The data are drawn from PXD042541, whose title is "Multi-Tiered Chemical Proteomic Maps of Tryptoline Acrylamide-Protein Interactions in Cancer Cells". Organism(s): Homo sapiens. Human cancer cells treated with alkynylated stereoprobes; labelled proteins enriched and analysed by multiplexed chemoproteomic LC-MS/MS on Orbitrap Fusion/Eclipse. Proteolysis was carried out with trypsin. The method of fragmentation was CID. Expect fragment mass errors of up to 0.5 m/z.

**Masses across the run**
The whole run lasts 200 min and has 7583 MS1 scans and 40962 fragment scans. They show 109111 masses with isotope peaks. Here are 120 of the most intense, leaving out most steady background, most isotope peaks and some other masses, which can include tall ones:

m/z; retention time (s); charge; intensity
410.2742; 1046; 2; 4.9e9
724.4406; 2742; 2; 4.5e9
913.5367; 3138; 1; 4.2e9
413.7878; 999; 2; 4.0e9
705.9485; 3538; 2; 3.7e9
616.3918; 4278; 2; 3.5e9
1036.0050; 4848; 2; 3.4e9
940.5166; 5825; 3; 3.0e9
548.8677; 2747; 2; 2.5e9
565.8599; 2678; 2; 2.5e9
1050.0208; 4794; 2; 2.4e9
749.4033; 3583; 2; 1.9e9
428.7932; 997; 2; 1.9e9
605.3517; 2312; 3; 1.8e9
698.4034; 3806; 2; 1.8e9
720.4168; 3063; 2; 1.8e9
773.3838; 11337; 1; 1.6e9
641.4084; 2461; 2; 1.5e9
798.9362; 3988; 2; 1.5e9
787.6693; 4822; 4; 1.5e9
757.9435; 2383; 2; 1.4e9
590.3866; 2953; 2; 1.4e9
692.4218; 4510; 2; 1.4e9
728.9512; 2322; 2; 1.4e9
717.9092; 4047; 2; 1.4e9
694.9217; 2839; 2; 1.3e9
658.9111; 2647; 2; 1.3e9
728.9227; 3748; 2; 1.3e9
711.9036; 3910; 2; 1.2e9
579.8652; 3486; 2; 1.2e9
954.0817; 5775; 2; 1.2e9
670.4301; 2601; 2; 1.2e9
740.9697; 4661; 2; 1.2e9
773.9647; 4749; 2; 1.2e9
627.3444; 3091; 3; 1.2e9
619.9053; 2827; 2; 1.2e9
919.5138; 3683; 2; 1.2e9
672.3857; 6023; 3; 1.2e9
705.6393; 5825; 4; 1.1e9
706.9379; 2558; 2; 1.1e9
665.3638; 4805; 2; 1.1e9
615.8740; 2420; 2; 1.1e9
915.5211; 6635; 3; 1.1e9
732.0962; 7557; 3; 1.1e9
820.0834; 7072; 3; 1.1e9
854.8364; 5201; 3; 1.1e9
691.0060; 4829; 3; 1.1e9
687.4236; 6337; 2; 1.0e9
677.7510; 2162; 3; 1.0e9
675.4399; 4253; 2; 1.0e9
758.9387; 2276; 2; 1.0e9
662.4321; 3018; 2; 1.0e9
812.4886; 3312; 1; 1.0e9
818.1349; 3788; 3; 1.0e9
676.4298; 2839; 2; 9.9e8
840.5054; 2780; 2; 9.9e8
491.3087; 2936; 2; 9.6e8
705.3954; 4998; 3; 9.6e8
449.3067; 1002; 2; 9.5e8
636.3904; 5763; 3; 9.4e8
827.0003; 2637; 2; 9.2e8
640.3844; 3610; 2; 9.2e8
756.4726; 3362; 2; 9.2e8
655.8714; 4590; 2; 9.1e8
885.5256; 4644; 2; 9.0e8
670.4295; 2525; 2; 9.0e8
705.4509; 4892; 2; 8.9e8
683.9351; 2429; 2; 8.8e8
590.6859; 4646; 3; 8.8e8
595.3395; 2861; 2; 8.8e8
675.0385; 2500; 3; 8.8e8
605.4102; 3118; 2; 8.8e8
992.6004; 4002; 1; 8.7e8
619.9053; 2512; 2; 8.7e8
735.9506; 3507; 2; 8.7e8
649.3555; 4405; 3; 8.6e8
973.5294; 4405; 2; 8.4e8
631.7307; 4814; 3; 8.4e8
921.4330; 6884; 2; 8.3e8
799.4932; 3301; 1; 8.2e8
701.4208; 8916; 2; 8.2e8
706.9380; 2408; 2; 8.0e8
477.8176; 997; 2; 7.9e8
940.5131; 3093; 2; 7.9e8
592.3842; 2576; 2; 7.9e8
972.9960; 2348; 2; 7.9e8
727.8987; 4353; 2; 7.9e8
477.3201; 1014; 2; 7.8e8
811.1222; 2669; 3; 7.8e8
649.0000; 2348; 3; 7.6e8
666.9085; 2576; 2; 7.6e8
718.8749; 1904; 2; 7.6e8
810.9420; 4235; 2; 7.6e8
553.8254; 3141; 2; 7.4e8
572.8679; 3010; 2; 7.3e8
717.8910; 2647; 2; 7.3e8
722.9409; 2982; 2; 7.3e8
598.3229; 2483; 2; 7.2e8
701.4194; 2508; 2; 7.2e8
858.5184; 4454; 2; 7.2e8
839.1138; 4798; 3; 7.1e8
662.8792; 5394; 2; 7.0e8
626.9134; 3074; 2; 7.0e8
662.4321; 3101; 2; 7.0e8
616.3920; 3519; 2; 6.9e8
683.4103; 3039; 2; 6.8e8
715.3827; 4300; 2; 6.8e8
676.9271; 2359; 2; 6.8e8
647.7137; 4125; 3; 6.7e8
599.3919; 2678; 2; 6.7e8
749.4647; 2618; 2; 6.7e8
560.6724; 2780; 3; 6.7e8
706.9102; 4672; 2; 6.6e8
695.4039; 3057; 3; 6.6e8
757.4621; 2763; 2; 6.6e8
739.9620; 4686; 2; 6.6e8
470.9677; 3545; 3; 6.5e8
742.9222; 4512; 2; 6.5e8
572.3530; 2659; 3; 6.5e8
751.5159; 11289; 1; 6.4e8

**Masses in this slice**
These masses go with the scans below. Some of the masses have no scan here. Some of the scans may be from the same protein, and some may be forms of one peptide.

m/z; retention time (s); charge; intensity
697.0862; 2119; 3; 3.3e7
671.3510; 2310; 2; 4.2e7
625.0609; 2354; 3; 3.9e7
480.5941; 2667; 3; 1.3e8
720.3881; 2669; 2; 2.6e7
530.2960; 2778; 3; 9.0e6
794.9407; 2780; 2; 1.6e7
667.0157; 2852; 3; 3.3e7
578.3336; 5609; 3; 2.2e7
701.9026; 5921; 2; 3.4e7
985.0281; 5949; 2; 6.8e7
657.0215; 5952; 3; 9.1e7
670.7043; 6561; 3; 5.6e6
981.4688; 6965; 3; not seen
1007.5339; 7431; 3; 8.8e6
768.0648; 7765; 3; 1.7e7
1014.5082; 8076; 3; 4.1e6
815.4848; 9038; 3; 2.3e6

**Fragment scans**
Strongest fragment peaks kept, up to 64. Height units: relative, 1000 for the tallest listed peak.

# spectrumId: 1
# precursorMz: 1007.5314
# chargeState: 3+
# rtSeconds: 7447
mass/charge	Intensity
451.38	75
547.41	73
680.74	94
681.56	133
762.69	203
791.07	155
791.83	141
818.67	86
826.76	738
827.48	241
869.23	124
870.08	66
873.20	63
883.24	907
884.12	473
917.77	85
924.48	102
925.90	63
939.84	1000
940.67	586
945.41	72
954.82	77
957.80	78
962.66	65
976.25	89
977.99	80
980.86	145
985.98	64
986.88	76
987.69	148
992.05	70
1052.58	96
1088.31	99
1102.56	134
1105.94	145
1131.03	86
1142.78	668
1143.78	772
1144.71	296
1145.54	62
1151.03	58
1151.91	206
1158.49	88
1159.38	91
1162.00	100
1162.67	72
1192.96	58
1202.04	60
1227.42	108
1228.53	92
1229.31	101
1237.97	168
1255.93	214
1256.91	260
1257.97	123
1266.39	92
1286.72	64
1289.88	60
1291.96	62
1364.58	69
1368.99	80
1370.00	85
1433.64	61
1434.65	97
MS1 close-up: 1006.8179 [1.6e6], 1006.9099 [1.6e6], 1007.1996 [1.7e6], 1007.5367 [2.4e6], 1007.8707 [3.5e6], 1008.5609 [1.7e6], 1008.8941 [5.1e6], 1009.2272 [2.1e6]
Possible sequences:
- [TMTpro]-HPDYDEEGLYGAILPQ[Deamidated]VVTAGTITR, 0.50
From: DNA polymerase subunit gamma-1 (POLG, P54098), if the peptide is right
Fragment ions: 939.84 [b14^2]; 883.24 [b13^2]; 1143.78 [y11]; 826.76 [b12^2]; 1142.78 [b18-H2O^2]; 1144.71 [y11 iso1]; 1256.91 [y12]; 1151.91 [b18^2]; 762.69 [b10^2]; 1237.97 [b20^2]; 791.07 [b11^2]; 980.86 [y19^2]; 1257.97 [y12 iso1]; 1052.58 [b16^2]; 680.74 [b9^2]; 1266.39 [b21^2]; 818.67 [y8]; 1370.00 [y13]; 917.77 [y9]; 547.41 [y5]; 1202.04 [b19^2]

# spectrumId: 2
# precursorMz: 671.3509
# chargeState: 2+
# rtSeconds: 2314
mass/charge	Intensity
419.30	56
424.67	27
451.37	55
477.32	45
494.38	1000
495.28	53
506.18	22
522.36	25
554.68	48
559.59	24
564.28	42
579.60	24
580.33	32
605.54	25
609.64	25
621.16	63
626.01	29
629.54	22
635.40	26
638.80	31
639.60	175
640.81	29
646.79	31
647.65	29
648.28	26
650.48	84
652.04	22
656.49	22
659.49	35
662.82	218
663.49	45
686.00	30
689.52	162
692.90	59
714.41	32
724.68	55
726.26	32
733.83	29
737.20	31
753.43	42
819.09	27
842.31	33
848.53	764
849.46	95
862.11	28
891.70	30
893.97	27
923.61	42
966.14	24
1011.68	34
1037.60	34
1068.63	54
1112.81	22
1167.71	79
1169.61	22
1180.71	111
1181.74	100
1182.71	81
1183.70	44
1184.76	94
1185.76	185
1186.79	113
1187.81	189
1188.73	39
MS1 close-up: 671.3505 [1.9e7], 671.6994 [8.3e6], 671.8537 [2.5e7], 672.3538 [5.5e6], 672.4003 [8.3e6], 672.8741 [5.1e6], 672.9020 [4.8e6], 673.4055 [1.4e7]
Possible sequences:
- [TMTpro]-NWQDYGVR, 0.99
From: Marginal zone B- and B1-cell-specific protein (MZB1, Q8WU39)
Fragment ions: 494.38 [y4]; 848.53 [b4]; 849.46 [b4 iso1]; 1167.71 [b7]; 419.30 [b1]; 1068.63 [b6]; 495.28 [y4 iso1]; 477.32 [y4-NH3]; 923.61 [y7]; 1011.68 [b5]; 605.54 [b2]

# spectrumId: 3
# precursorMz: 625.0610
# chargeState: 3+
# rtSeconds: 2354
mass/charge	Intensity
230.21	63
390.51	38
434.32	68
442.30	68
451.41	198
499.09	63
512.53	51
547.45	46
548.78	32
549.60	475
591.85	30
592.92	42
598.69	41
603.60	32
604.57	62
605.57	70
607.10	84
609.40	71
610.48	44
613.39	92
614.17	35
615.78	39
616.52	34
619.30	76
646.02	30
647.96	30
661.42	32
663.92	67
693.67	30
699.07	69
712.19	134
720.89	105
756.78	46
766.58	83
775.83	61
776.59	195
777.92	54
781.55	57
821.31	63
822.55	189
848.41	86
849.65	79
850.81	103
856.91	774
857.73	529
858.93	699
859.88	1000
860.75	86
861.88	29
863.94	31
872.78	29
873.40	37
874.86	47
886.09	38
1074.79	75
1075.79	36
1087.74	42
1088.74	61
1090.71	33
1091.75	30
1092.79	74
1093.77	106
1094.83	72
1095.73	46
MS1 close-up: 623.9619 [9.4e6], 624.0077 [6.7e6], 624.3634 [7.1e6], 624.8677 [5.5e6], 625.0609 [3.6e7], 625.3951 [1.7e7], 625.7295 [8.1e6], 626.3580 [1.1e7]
Possible sequences:
- [TMTpro]-ELNDTLK[TMTpro]K[TMTpro], 0.99
From: Coiled-coil domain-containing protein 138 (CCDC138, Q96M89)
Fragment ions: 549.60 [y4^2]; 451.41 [y1]; 776.59 [b4]; 720.89 [y7^2]; 607.10 [y5^2]; 663.92 [y6^2]; 547.45 [b2]; 661.42 [b3]

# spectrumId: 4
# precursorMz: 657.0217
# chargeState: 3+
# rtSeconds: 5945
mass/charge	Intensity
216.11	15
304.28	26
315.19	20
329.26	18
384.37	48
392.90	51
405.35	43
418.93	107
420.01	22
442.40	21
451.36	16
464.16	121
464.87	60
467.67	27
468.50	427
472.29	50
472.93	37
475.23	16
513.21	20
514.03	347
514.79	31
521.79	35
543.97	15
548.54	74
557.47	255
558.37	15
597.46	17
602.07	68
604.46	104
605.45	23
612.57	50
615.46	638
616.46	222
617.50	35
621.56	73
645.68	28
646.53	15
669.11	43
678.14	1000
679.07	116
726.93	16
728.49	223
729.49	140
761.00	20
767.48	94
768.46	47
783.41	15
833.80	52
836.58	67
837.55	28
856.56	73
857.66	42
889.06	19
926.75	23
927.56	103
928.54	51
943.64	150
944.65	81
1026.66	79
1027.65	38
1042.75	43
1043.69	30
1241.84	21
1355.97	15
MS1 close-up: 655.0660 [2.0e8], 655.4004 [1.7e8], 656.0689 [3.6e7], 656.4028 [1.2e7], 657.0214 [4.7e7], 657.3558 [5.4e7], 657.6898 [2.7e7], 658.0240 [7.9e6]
Possible sequences:
- [TMTpro]-DLAYC[Carbamidomethyl]VSQLPLTER, 0.99
From: Condensin complex subunit 1 (NCAPD2, Q15021)
Fragment ions: 678.14 [b9^2]; 615.46 [y5]; 514.03 [b6^2]; 557.47 [b7^2]; 728.49 [y6]; 616.46 [y5 iso1]; 943.64 [y8]; 464.16 [y8-NH3^2 or b5^2]; 604.46 [b3]; 927.56 [b5]; 767.48 [b4]; 944.65 [y8 iso1]; 1026.66 [b6]; 548.54 [b7-H2O^2]; 856.56 [y7]; 621.56 [b8^2]; 602.07 [y10^2]; 928.54 [b5 iso1]; 612.57 [b8-H2O^2]; 472.29 [y8^2]; 768.46 [b4 iso1]; 405.35 [y3]; 1042.75 [y9]; 669.11 [b9-H2O^2]; 857.66 [y7 iso1]; 1027.65 [b6 iso1]; 521.79 [y9^2]; 1043.69 [y9 iso1]; 304.28 [y2]; 605.45 [b3 iso1]; 1241.84 [b8]

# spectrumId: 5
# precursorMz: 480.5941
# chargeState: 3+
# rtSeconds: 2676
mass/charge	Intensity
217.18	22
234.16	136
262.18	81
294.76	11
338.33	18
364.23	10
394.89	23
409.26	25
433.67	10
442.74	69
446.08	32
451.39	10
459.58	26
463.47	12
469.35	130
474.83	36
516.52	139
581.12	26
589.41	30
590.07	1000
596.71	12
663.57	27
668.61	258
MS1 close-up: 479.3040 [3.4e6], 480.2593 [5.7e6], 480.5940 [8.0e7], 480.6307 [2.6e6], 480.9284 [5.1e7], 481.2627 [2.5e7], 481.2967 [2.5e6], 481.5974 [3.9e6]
Possible sequences:
- NFFNELSHK[TMTpro], 0.99
From: Condensin complex subunit 1 (NCAPD2, Q15021)
Fragment ions: 590.07 [y7^2]; 516.52 [y6^2]; 234.16 [a2]; 262.18 [b2 or b4^2]; 442.74 [y8^3]; 474.83 [precursor-H2O^3]; 663.57 [y8^2]; 459.58 [y5^2]; 409.26 [b3]; 394.89 [y4^2]

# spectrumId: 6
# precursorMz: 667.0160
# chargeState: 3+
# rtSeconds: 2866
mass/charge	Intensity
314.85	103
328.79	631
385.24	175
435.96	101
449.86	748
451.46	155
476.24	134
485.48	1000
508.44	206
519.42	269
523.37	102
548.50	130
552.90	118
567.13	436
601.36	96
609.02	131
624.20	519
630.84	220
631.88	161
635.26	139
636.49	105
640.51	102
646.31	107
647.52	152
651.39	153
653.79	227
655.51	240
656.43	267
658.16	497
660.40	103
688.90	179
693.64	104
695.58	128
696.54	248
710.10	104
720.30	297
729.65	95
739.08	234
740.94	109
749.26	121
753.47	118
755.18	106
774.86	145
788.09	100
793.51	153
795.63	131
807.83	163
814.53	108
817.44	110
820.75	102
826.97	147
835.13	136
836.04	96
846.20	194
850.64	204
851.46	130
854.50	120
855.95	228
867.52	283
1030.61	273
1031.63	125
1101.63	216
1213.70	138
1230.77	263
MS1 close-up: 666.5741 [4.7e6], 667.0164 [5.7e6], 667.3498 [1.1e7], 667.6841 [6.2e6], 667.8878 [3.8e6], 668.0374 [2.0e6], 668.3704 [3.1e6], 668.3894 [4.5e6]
Possible sequences:
- [TMTpro]-TLHIEAYNETFSNR, 0.99
From: SEC14-like protein 1 (SEC14L1, Q92503)
Fragment ions: 485.48 [b6^2]; 449.86 [b5^2]; 328.79 [b3^2]; 624.20 [b8^2]; 567.13 [b7^2]; 867.52 [y7]; 1030.61 [y8]; 519.42 [b2]; 656.43 [b3]; 1230.77 [y10]; 739.08 [b10^2]; 855.95 [b12^2]; 1101.63 [y9]; 1031.63 [y8 iso1]; 753.47 [y6]; 740.94 [y12^2]; 523.37 [y4]

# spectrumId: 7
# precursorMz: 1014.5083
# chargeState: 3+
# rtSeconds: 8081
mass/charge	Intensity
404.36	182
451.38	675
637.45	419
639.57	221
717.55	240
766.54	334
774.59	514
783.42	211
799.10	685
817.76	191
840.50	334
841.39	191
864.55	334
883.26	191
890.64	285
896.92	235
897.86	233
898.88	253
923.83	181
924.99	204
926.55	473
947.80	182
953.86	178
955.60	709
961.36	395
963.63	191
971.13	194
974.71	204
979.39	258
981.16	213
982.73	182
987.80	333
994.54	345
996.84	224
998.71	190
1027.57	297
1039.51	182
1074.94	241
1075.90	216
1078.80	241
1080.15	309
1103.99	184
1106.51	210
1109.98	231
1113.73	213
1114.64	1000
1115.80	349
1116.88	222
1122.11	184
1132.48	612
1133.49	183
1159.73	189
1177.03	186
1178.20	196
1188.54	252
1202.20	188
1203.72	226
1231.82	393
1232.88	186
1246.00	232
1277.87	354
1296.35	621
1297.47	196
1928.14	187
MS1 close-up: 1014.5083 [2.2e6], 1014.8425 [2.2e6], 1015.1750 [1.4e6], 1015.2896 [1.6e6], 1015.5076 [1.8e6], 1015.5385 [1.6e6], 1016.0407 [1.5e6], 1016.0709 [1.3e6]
Possible sequences:
- [TMTpro]-VLQEPTC[Carbamidomethyl]VSDYMSISTC[Carbamidomethyl]EWK[TMTpro], 0.99
From: Interleukin-4 receptor subunit alpha (IL4R, P24394)
Fragment ions: 1114.64 [y6]; 799.10 [b11^2]; 451.38 [y1]; 1296.35 [b19^2]; 774.59 [b4]; 926.55 [y4]; 637.45 [y2]; 1231.82 [b8]; 1115.80 [y6 iso1]; 766.54 [y3]; 864.55 [b12^2]; 1027.57 [y5]; 717.55 [b10^2]; 1928.14 [b14]; 1232.88 [b8 iso1]; 404.36 [b1]

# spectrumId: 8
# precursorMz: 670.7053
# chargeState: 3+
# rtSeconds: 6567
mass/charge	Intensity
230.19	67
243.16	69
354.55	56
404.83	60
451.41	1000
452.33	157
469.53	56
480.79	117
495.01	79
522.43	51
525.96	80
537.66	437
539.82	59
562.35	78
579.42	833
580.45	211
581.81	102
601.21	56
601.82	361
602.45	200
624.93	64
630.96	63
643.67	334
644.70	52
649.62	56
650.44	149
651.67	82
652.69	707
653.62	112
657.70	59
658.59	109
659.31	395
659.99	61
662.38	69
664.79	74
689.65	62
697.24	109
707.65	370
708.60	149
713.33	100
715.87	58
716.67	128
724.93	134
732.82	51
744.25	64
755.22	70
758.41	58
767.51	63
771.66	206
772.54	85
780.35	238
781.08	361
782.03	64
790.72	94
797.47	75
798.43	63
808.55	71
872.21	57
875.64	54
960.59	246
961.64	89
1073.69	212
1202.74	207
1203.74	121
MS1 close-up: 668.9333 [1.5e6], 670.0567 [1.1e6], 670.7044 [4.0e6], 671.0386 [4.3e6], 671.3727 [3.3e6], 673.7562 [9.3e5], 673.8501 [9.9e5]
Possible sequences:
- [TMTpro]-DVMFYLETQQK[TMTpro], 0.99
From: BRCA1-associated protein (BRAP, Q7Z569)
Fragment ions: 451.41 [y1]; 579.42 [y2]; 652.69 [b8^2]; 537.66 [b6^2]; 707.65 [y3 or b9-H2O^2]; 601.82 [b7^2]; 643.67 [b8-H2O^2]; 960.59 [b5]; 780.35 [b10^2]; 1073.69 [b6]; 580.45 [y2 iso1]; 1202.74 [b7]; 771.66 [b10-H2O^2]; 452.33 [y1 iso1]; 650.44 [b3]; 716.67 [b9^2]; 1203.74 [b7 iso1]; 480.79 [b5^2]; 961.64 [b5 iso1]; 525.96 [y6^2]; 562.35 [y2-NH3]; 797.47 [b4]; 664.79 [precursor-H2O^3]; 808.55 [y4]; 404.83 [y4^2]; 469.53 [y5^2]

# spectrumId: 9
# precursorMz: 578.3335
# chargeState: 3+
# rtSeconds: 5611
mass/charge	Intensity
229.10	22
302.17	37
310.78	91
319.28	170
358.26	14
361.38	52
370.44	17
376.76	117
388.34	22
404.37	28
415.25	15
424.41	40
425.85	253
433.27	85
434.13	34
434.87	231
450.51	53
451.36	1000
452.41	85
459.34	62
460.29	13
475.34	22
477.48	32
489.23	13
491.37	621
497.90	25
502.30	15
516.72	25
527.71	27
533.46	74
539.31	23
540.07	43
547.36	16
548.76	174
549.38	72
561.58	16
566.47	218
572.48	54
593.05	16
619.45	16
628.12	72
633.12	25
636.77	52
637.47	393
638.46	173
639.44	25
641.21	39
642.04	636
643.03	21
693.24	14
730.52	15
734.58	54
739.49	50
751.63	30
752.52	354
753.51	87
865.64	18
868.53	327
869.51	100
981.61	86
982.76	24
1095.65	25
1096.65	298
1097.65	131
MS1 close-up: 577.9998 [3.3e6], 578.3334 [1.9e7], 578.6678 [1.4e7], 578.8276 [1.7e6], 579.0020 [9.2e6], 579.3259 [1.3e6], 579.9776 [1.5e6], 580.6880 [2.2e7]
Possible sequences:
- [TMTpro]-VAYTEIDWK[TMTpro], 0.99
From: Dol-P-Man:Man(5)GlcNAc(2)-PP-Dol alpha-1,3-mannosyltransferase (ALG3, Q92685)
Fragment ions: 451.36 [y1]; 642.04 [b8^2]; 491.37 [b6^2]; 637.47 [y2]; 752.52 [y3]; 868.53 [b5]; 1096.65 [b7]; 425.85 [b5-H2O^2]; 434.87 [b5^2]; 548.76 [b7^2 or y6^2]; 319.28 [y2^2]; 1097.65 [b7 iso1]; 376.76 [y3^2]; 869.51 [b5 iso1]; 753.51 [y3 iso1]; 981.61 [b6]; 452.41 [y1 iso1]; 433.27 [y4^2]; 361.38 [b4-H2O^2]; 739.49 [b4]; 424.41 [y4-H2O^2]; 404.37 [b1]; 497.90 [y5^2]; 1095.65 [y6]; 982.76 [b6 iso1]; 475.34 [b2]; 865.64 [y4]

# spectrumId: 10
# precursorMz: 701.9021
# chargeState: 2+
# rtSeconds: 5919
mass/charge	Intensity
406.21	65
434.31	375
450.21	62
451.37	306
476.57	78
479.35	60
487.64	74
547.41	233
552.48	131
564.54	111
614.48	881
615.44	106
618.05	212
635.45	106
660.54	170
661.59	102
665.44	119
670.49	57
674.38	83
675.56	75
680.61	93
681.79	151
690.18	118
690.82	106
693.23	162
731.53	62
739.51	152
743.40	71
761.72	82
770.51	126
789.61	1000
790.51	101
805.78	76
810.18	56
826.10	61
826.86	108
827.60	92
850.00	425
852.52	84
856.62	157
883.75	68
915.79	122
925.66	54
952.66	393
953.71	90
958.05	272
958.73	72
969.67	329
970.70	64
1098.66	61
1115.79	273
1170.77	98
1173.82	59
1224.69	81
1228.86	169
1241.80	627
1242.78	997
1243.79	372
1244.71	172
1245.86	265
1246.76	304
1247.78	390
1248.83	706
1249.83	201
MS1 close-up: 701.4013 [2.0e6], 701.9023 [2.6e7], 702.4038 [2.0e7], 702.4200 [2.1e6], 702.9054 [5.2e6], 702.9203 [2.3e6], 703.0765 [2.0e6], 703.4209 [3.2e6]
Possible sequences:
- [TMTpro]-EIIEYYLR, 0.99
From: SEC14-like protein 1 (SEC14L1, Q92503)
Fragment ions: 789.61 [b4]; 614.48 [y4]; 952.66 [b5]; 434.31 [b1]; 969.67 [y7]; 451.37 [y3]; 1115.79 [b6]; 547.41 [b2]; 660.54 [b3]; 1228.86 [b7]; 693.23 [precursor-H2O^2]; 856.62 [y6]; 615.44 [y4 iso1]; 790.51 [b4 iso1]; 953.71 [b5 iso1]; 476.57 [y7-H2O^2]; 743.40 [y5]; 970.70 [y7 iso1]; 1098.66 [b6-NH3]

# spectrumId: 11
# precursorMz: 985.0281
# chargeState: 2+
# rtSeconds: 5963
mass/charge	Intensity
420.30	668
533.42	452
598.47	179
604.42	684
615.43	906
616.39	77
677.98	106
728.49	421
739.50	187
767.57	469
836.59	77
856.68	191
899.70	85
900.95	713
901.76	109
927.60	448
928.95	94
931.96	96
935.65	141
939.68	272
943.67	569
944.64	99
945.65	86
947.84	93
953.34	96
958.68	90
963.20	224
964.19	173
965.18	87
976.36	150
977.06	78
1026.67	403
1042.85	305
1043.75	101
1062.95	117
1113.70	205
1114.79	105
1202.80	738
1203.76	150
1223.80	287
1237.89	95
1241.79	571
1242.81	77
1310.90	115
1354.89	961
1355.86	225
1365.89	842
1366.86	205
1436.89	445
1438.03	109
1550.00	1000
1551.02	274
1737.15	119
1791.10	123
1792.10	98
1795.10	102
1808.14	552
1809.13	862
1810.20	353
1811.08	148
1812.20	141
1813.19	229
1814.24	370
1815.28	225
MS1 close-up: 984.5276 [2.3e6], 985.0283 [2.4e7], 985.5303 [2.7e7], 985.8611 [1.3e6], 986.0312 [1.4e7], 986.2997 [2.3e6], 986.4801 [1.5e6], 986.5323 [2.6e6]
The same neutral mass as scan 4, in a different charge state and at about the same time. Shared peaks include scan 4's b5, b6, b8, y5, y6, y7, y8 and y9.
Possible sequences:
- [TMTpro]-DLAYC[Carbamidomethyl]VSQLPLTER, 0.99
From: Condensin complex subunit 1 (NCAPD2, Q15021)
Fragment ions: 1550.00 [y13]; 1354.89 [b9]; 615.43 [y5]; 1365.89 [y11]; 1202.80 [y10]; 604.42 [b3]; 420.30 [b1]; 1241.79 [b8]; 943.67 [y8]; 767.57 [b4]; 533.42 [b2]; 927.60 [b5]; 1436.89 [y12]; 728.49 [y6]; 1026.67 [b6]; 1042.85 [y9]; 1223.80 [b8-H2O]; 1551.02 [y13 iso1]; 1355.86 [b9 iso1]; 1366.86 [y11 iso1]; 1113.70 [b7]; 856.68 [y7]; 739.50 [a4]; 598.47 [y5-NH3]; 976.36 [precursor-H2O^2]; 1203.76 [y10 iso1]; 1438.03 [y12 iso1]; 1114.79 [b7 iso1]; 1795.10 [b13]; 1043.75 [y9 iso1]; 944.64 [y8 iso1]; 1242.81 [b8 iso1]; 616.39 [y5 iso1]

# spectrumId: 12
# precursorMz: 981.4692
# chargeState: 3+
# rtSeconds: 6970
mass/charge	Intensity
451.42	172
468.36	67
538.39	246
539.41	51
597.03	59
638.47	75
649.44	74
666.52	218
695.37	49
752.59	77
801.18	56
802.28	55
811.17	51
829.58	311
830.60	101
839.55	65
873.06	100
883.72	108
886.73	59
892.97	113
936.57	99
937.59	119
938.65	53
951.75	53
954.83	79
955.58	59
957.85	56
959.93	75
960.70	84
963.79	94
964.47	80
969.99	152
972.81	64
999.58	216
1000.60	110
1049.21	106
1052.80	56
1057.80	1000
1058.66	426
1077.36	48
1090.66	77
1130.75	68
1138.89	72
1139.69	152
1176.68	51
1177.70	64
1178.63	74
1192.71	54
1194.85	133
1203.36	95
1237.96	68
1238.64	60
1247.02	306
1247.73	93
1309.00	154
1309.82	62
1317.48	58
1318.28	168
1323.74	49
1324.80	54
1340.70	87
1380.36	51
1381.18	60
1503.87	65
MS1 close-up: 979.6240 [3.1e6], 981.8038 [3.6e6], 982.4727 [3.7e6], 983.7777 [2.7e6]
Possible sequences:
- [TMTpro]-YGLGGSC[Carbamidomethyl]PDEYDFSNFYQSK[TMTpro], 0.99
From: Coiled-coil domain-containing protein 138 (CCDC138, Q96M89)
Fragment ions: 1057.80 [b16^2]; 829.58 [y4]; 1247.02 [b19^2]; 538.39 [y2]; 666.52 [y3]; 999.58 [b7]; 451.42 [y1]; 1000.60 [b7 iso1]; 883.72 [b13^2]; 830.60 [y4 iso1]; 1203.36 [b18^2]; 1340.70 [b10]; 1090.66 [y6]; 638.47 [b3]; 649.44 [y3-NH3]; 468.36 [b1]; 1503.87 [b11]; 839.55 [b6]; 1177.70 [y7]; 1324.80 [y8]; 539.41 [y2 iso1]; 695.37 [b4]

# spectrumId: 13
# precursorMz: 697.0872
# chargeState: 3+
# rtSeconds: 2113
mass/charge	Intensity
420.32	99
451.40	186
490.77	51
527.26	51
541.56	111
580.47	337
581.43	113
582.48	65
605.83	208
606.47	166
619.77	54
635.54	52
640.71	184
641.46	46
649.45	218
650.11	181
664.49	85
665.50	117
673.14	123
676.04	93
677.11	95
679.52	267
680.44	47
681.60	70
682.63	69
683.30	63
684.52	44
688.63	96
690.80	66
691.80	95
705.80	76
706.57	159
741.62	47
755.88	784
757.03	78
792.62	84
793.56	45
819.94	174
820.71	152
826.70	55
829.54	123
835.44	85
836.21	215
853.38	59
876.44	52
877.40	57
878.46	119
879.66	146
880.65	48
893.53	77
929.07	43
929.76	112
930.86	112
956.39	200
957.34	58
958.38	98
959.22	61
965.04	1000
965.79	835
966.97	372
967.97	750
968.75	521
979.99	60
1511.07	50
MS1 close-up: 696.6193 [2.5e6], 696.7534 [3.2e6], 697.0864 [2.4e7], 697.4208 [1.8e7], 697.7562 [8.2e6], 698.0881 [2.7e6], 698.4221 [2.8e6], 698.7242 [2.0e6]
Possible sequences:
- [TMTpro]-DK[TMTpro]QTESLVEK[TMTpro], 0.99
From: Condensin complex subunit 1 (NCAPD2, Q15021)
Fragment ions: 755.88 [b8^2]; 580.47 [y2]; 679.52 [y3]; 649.45 [b6^2]; 605.83 [b5^2]; 451.40 [y1]; 640.71 [b6-H2O^2]; 819.94 [b9^2]; 879.66 [y5]; 581.43 [y2 iso1]; 541.56 [b4^2]; 420.32 [b1]; 835.44 [y9^2 or b2-NH3]; 792.62 [y4]; 826.70 [y9-H2O^2]; 619.77 [y8^2]; 880.65 [y5 iso1]; 680.44 [y3 iso1]; 793.56 [y4 iso1]

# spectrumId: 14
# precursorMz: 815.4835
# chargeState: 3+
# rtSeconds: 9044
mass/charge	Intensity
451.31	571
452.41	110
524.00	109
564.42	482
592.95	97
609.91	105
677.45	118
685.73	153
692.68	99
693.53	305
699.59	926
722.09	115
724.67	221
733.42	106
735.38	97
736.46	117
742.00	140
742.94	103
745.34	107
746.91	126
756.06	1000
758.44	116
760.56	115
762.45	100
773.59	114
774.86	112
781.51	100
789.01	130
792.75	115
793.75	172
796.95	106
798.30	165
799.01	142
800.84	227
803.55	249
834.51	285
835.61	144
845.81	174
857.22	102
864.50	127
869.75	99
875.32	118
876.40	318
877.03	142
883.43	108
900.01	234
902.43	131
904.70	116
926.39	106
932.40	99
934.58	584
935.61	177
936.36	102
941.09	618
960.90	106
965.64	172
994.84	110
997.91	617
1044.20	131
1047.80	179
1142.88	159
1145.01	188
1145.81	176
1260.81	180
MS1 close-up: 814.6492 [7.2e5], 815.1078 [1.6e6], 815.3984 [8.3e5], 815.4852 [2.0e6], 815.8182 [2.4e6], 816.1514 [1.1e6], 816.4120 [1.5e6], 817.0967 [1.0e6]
Possible sequences:
- [TMTpro]-ETLSVPTVEHIIQELK[TMTpro], 0.99
From: 52 kDa repressor of the inhibitor of the protein kinase (THAP12, O43422)
Fragment ions: 756.06 [b11^2]; 699.59 [b10^2]; 941.09 [b14^2]; 997.91 [b15^2]; 934.58 [y5]; 451.31 [y1]; 564.42 [y2]; 876.40 [b13^2]; 693.53 [y3]; 834.51 [b5]; 803.55 [y4-H2O or b12-H2O^2]; 1260.81 [b9]; 1047.80 [y6]; 935.61 [y5 iso1]; 835.61 [b5 iso1]; 452.41 [y1 iso1]; 735.38 [b4]

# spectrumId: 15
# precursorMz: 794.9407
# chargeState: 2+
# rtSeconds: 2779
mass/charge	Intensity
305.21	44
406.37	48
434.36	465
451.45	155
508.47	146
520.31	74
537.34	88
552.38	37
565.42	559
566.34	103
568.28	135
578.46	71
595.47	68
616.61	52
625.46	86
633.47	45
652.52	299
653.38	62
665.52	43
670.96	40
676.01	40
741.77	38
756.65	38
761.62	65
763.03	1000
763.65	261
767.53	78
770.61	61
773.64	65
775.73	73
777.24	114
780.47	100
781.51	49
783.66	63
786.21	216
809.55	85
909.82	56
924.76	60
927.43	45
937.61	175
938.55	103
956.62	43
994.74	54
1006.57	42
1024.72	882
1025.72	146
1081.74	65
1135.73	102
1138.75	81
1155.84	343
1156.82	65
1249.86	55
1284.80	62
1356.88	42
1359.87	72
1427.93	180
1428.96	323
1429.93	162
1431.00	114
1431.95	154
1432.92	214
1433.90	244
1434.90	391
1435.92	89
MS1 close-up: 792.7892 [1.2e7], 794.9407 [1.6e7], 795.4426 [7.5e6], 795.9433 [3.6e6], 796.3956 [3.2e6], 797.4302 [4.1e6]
Possible sequences:
- [TMTpro]-EMPFQGSGK[TMTpro], 0.99
From: Interleukin-4 receptor subunit alpha (IL4R, P24394)
Fragment ions: 1024.72 [y7]; 565.42 [b2]; 434.36 [b1]; 1155.84 [y8]; 652.52 [y4]; 786.21 [precursor-H2O^2]; 937.61 [b5]; 451.45 [y1]; 1025.72 [y7 iso1]; 508.47 [y2]; 938.55 [b5 iso1]; 566.34 [b2 iso1]; 780.47 [y5]; 537.34 [a2]; 809.55 [b4]; 1138.75 [b8 or y8-NH3]; 595.47 [y3]; 1081.74 [b7]; 1156.82 [y8 iso1]; 653.38 [y4 iso1]; 994.74 [b6]; 406.37 [a1]

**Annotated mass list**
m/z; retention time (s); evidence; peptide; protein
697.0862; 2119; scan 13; [TMTpro]-DK[TMTpro]QTESLVEK[TMTpro]; NCAPD2
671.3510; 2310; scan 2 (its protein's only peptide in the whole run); [TMTpro]-NWQDYGVR; MZB1 (rests on one peptide)
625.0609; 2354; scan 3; [TMTpro]-ELNDTLK[TMTpro]K[TMTpro]; CCDC138
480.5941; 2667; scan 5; NFFNELSHK[TMTpro]; NCAPD2
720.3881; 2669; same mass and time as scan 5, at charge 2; NFFNELSHK[TMTpro]; NCAPD2
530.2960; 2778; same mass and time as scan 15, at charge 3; [TMTpro]-EMPFQGSGK[TMTpro]; IL4R
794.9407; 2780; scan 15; [TMTpro]-EMPFQGSGK[TMTpro]; IL4R
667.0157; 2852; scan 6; [TMTpro]-TLHIEAYNETFSNR; SEC14L1
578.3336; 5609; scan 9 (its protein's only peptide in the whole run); [TMTpro]-VAYTEIDWK[TMTpro]; ALG3 (rests on one peptide)
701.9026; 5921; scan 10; [TMTpro]-EIIEYYLR; SEC14L1
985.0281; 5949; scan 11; [TMTpro]-DLAYC[Carbamidomethyl]VSQLPLTER; NCAPD2
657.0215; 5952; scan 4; [TMTpro]-DLAYC[Carbamidomethyl]VSQLPLTER; NCAPD2
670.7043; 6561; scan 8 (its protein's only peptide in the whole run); [TMTpro]-DVMFYLETQQK[TMTpro]; BRAP (rests on one peptide)
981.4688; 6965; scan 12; [TMTpro]-YGLGGSC[Carbamidomethyl]PDEYDFSNFYQSK[TMTpro]; CCDC138
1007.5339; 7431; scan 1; [TMTpro]-HPDYDEEGLYGAILPQ[Deamidated]VVTAGTITR (only a guess); POLG, if the peptide is right
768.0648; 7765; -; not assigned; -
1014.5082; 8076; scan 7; [TMTpro]-VLQEPTC[Carbamidomethyl]VSDYMSISTC[Carbamidomethyl]EWK[TMTpro]; IL4R
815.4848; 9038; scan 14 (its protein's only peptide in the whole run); [TMTpro]-ETLSVPTVEHIIQELK[TMTpro]; THAP12 (rests on one peptide)

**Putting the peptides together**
- Scans 3 and 12: 2 peptides of Coiled-coil domain-containing protein 138 (CCDC138, Q96M89). These scans cover residues 22-41 and 277-284 of its 665 residues.
- Scans 4, 5, 11 and 13: 3 peptides of Condensin complex subunit 1 (NCAPD2, Q15021). These scans cover residues 1151-1159, 1200-1209 and 1225-1238 of its 1401 residues.
- Scans 6 and 10: 2 peptides of SEC14-like protein 1 (SEC14L1, Q92503). These scans cover residues 92-105 and 161-168 of its 715 residues.
- Scans 7 and 15: 2 peptides of Interleukin-4 receptor subunit alpha (IL4R, P24394). These scans cover residues 28-47 and 330-338 of its 825 residues.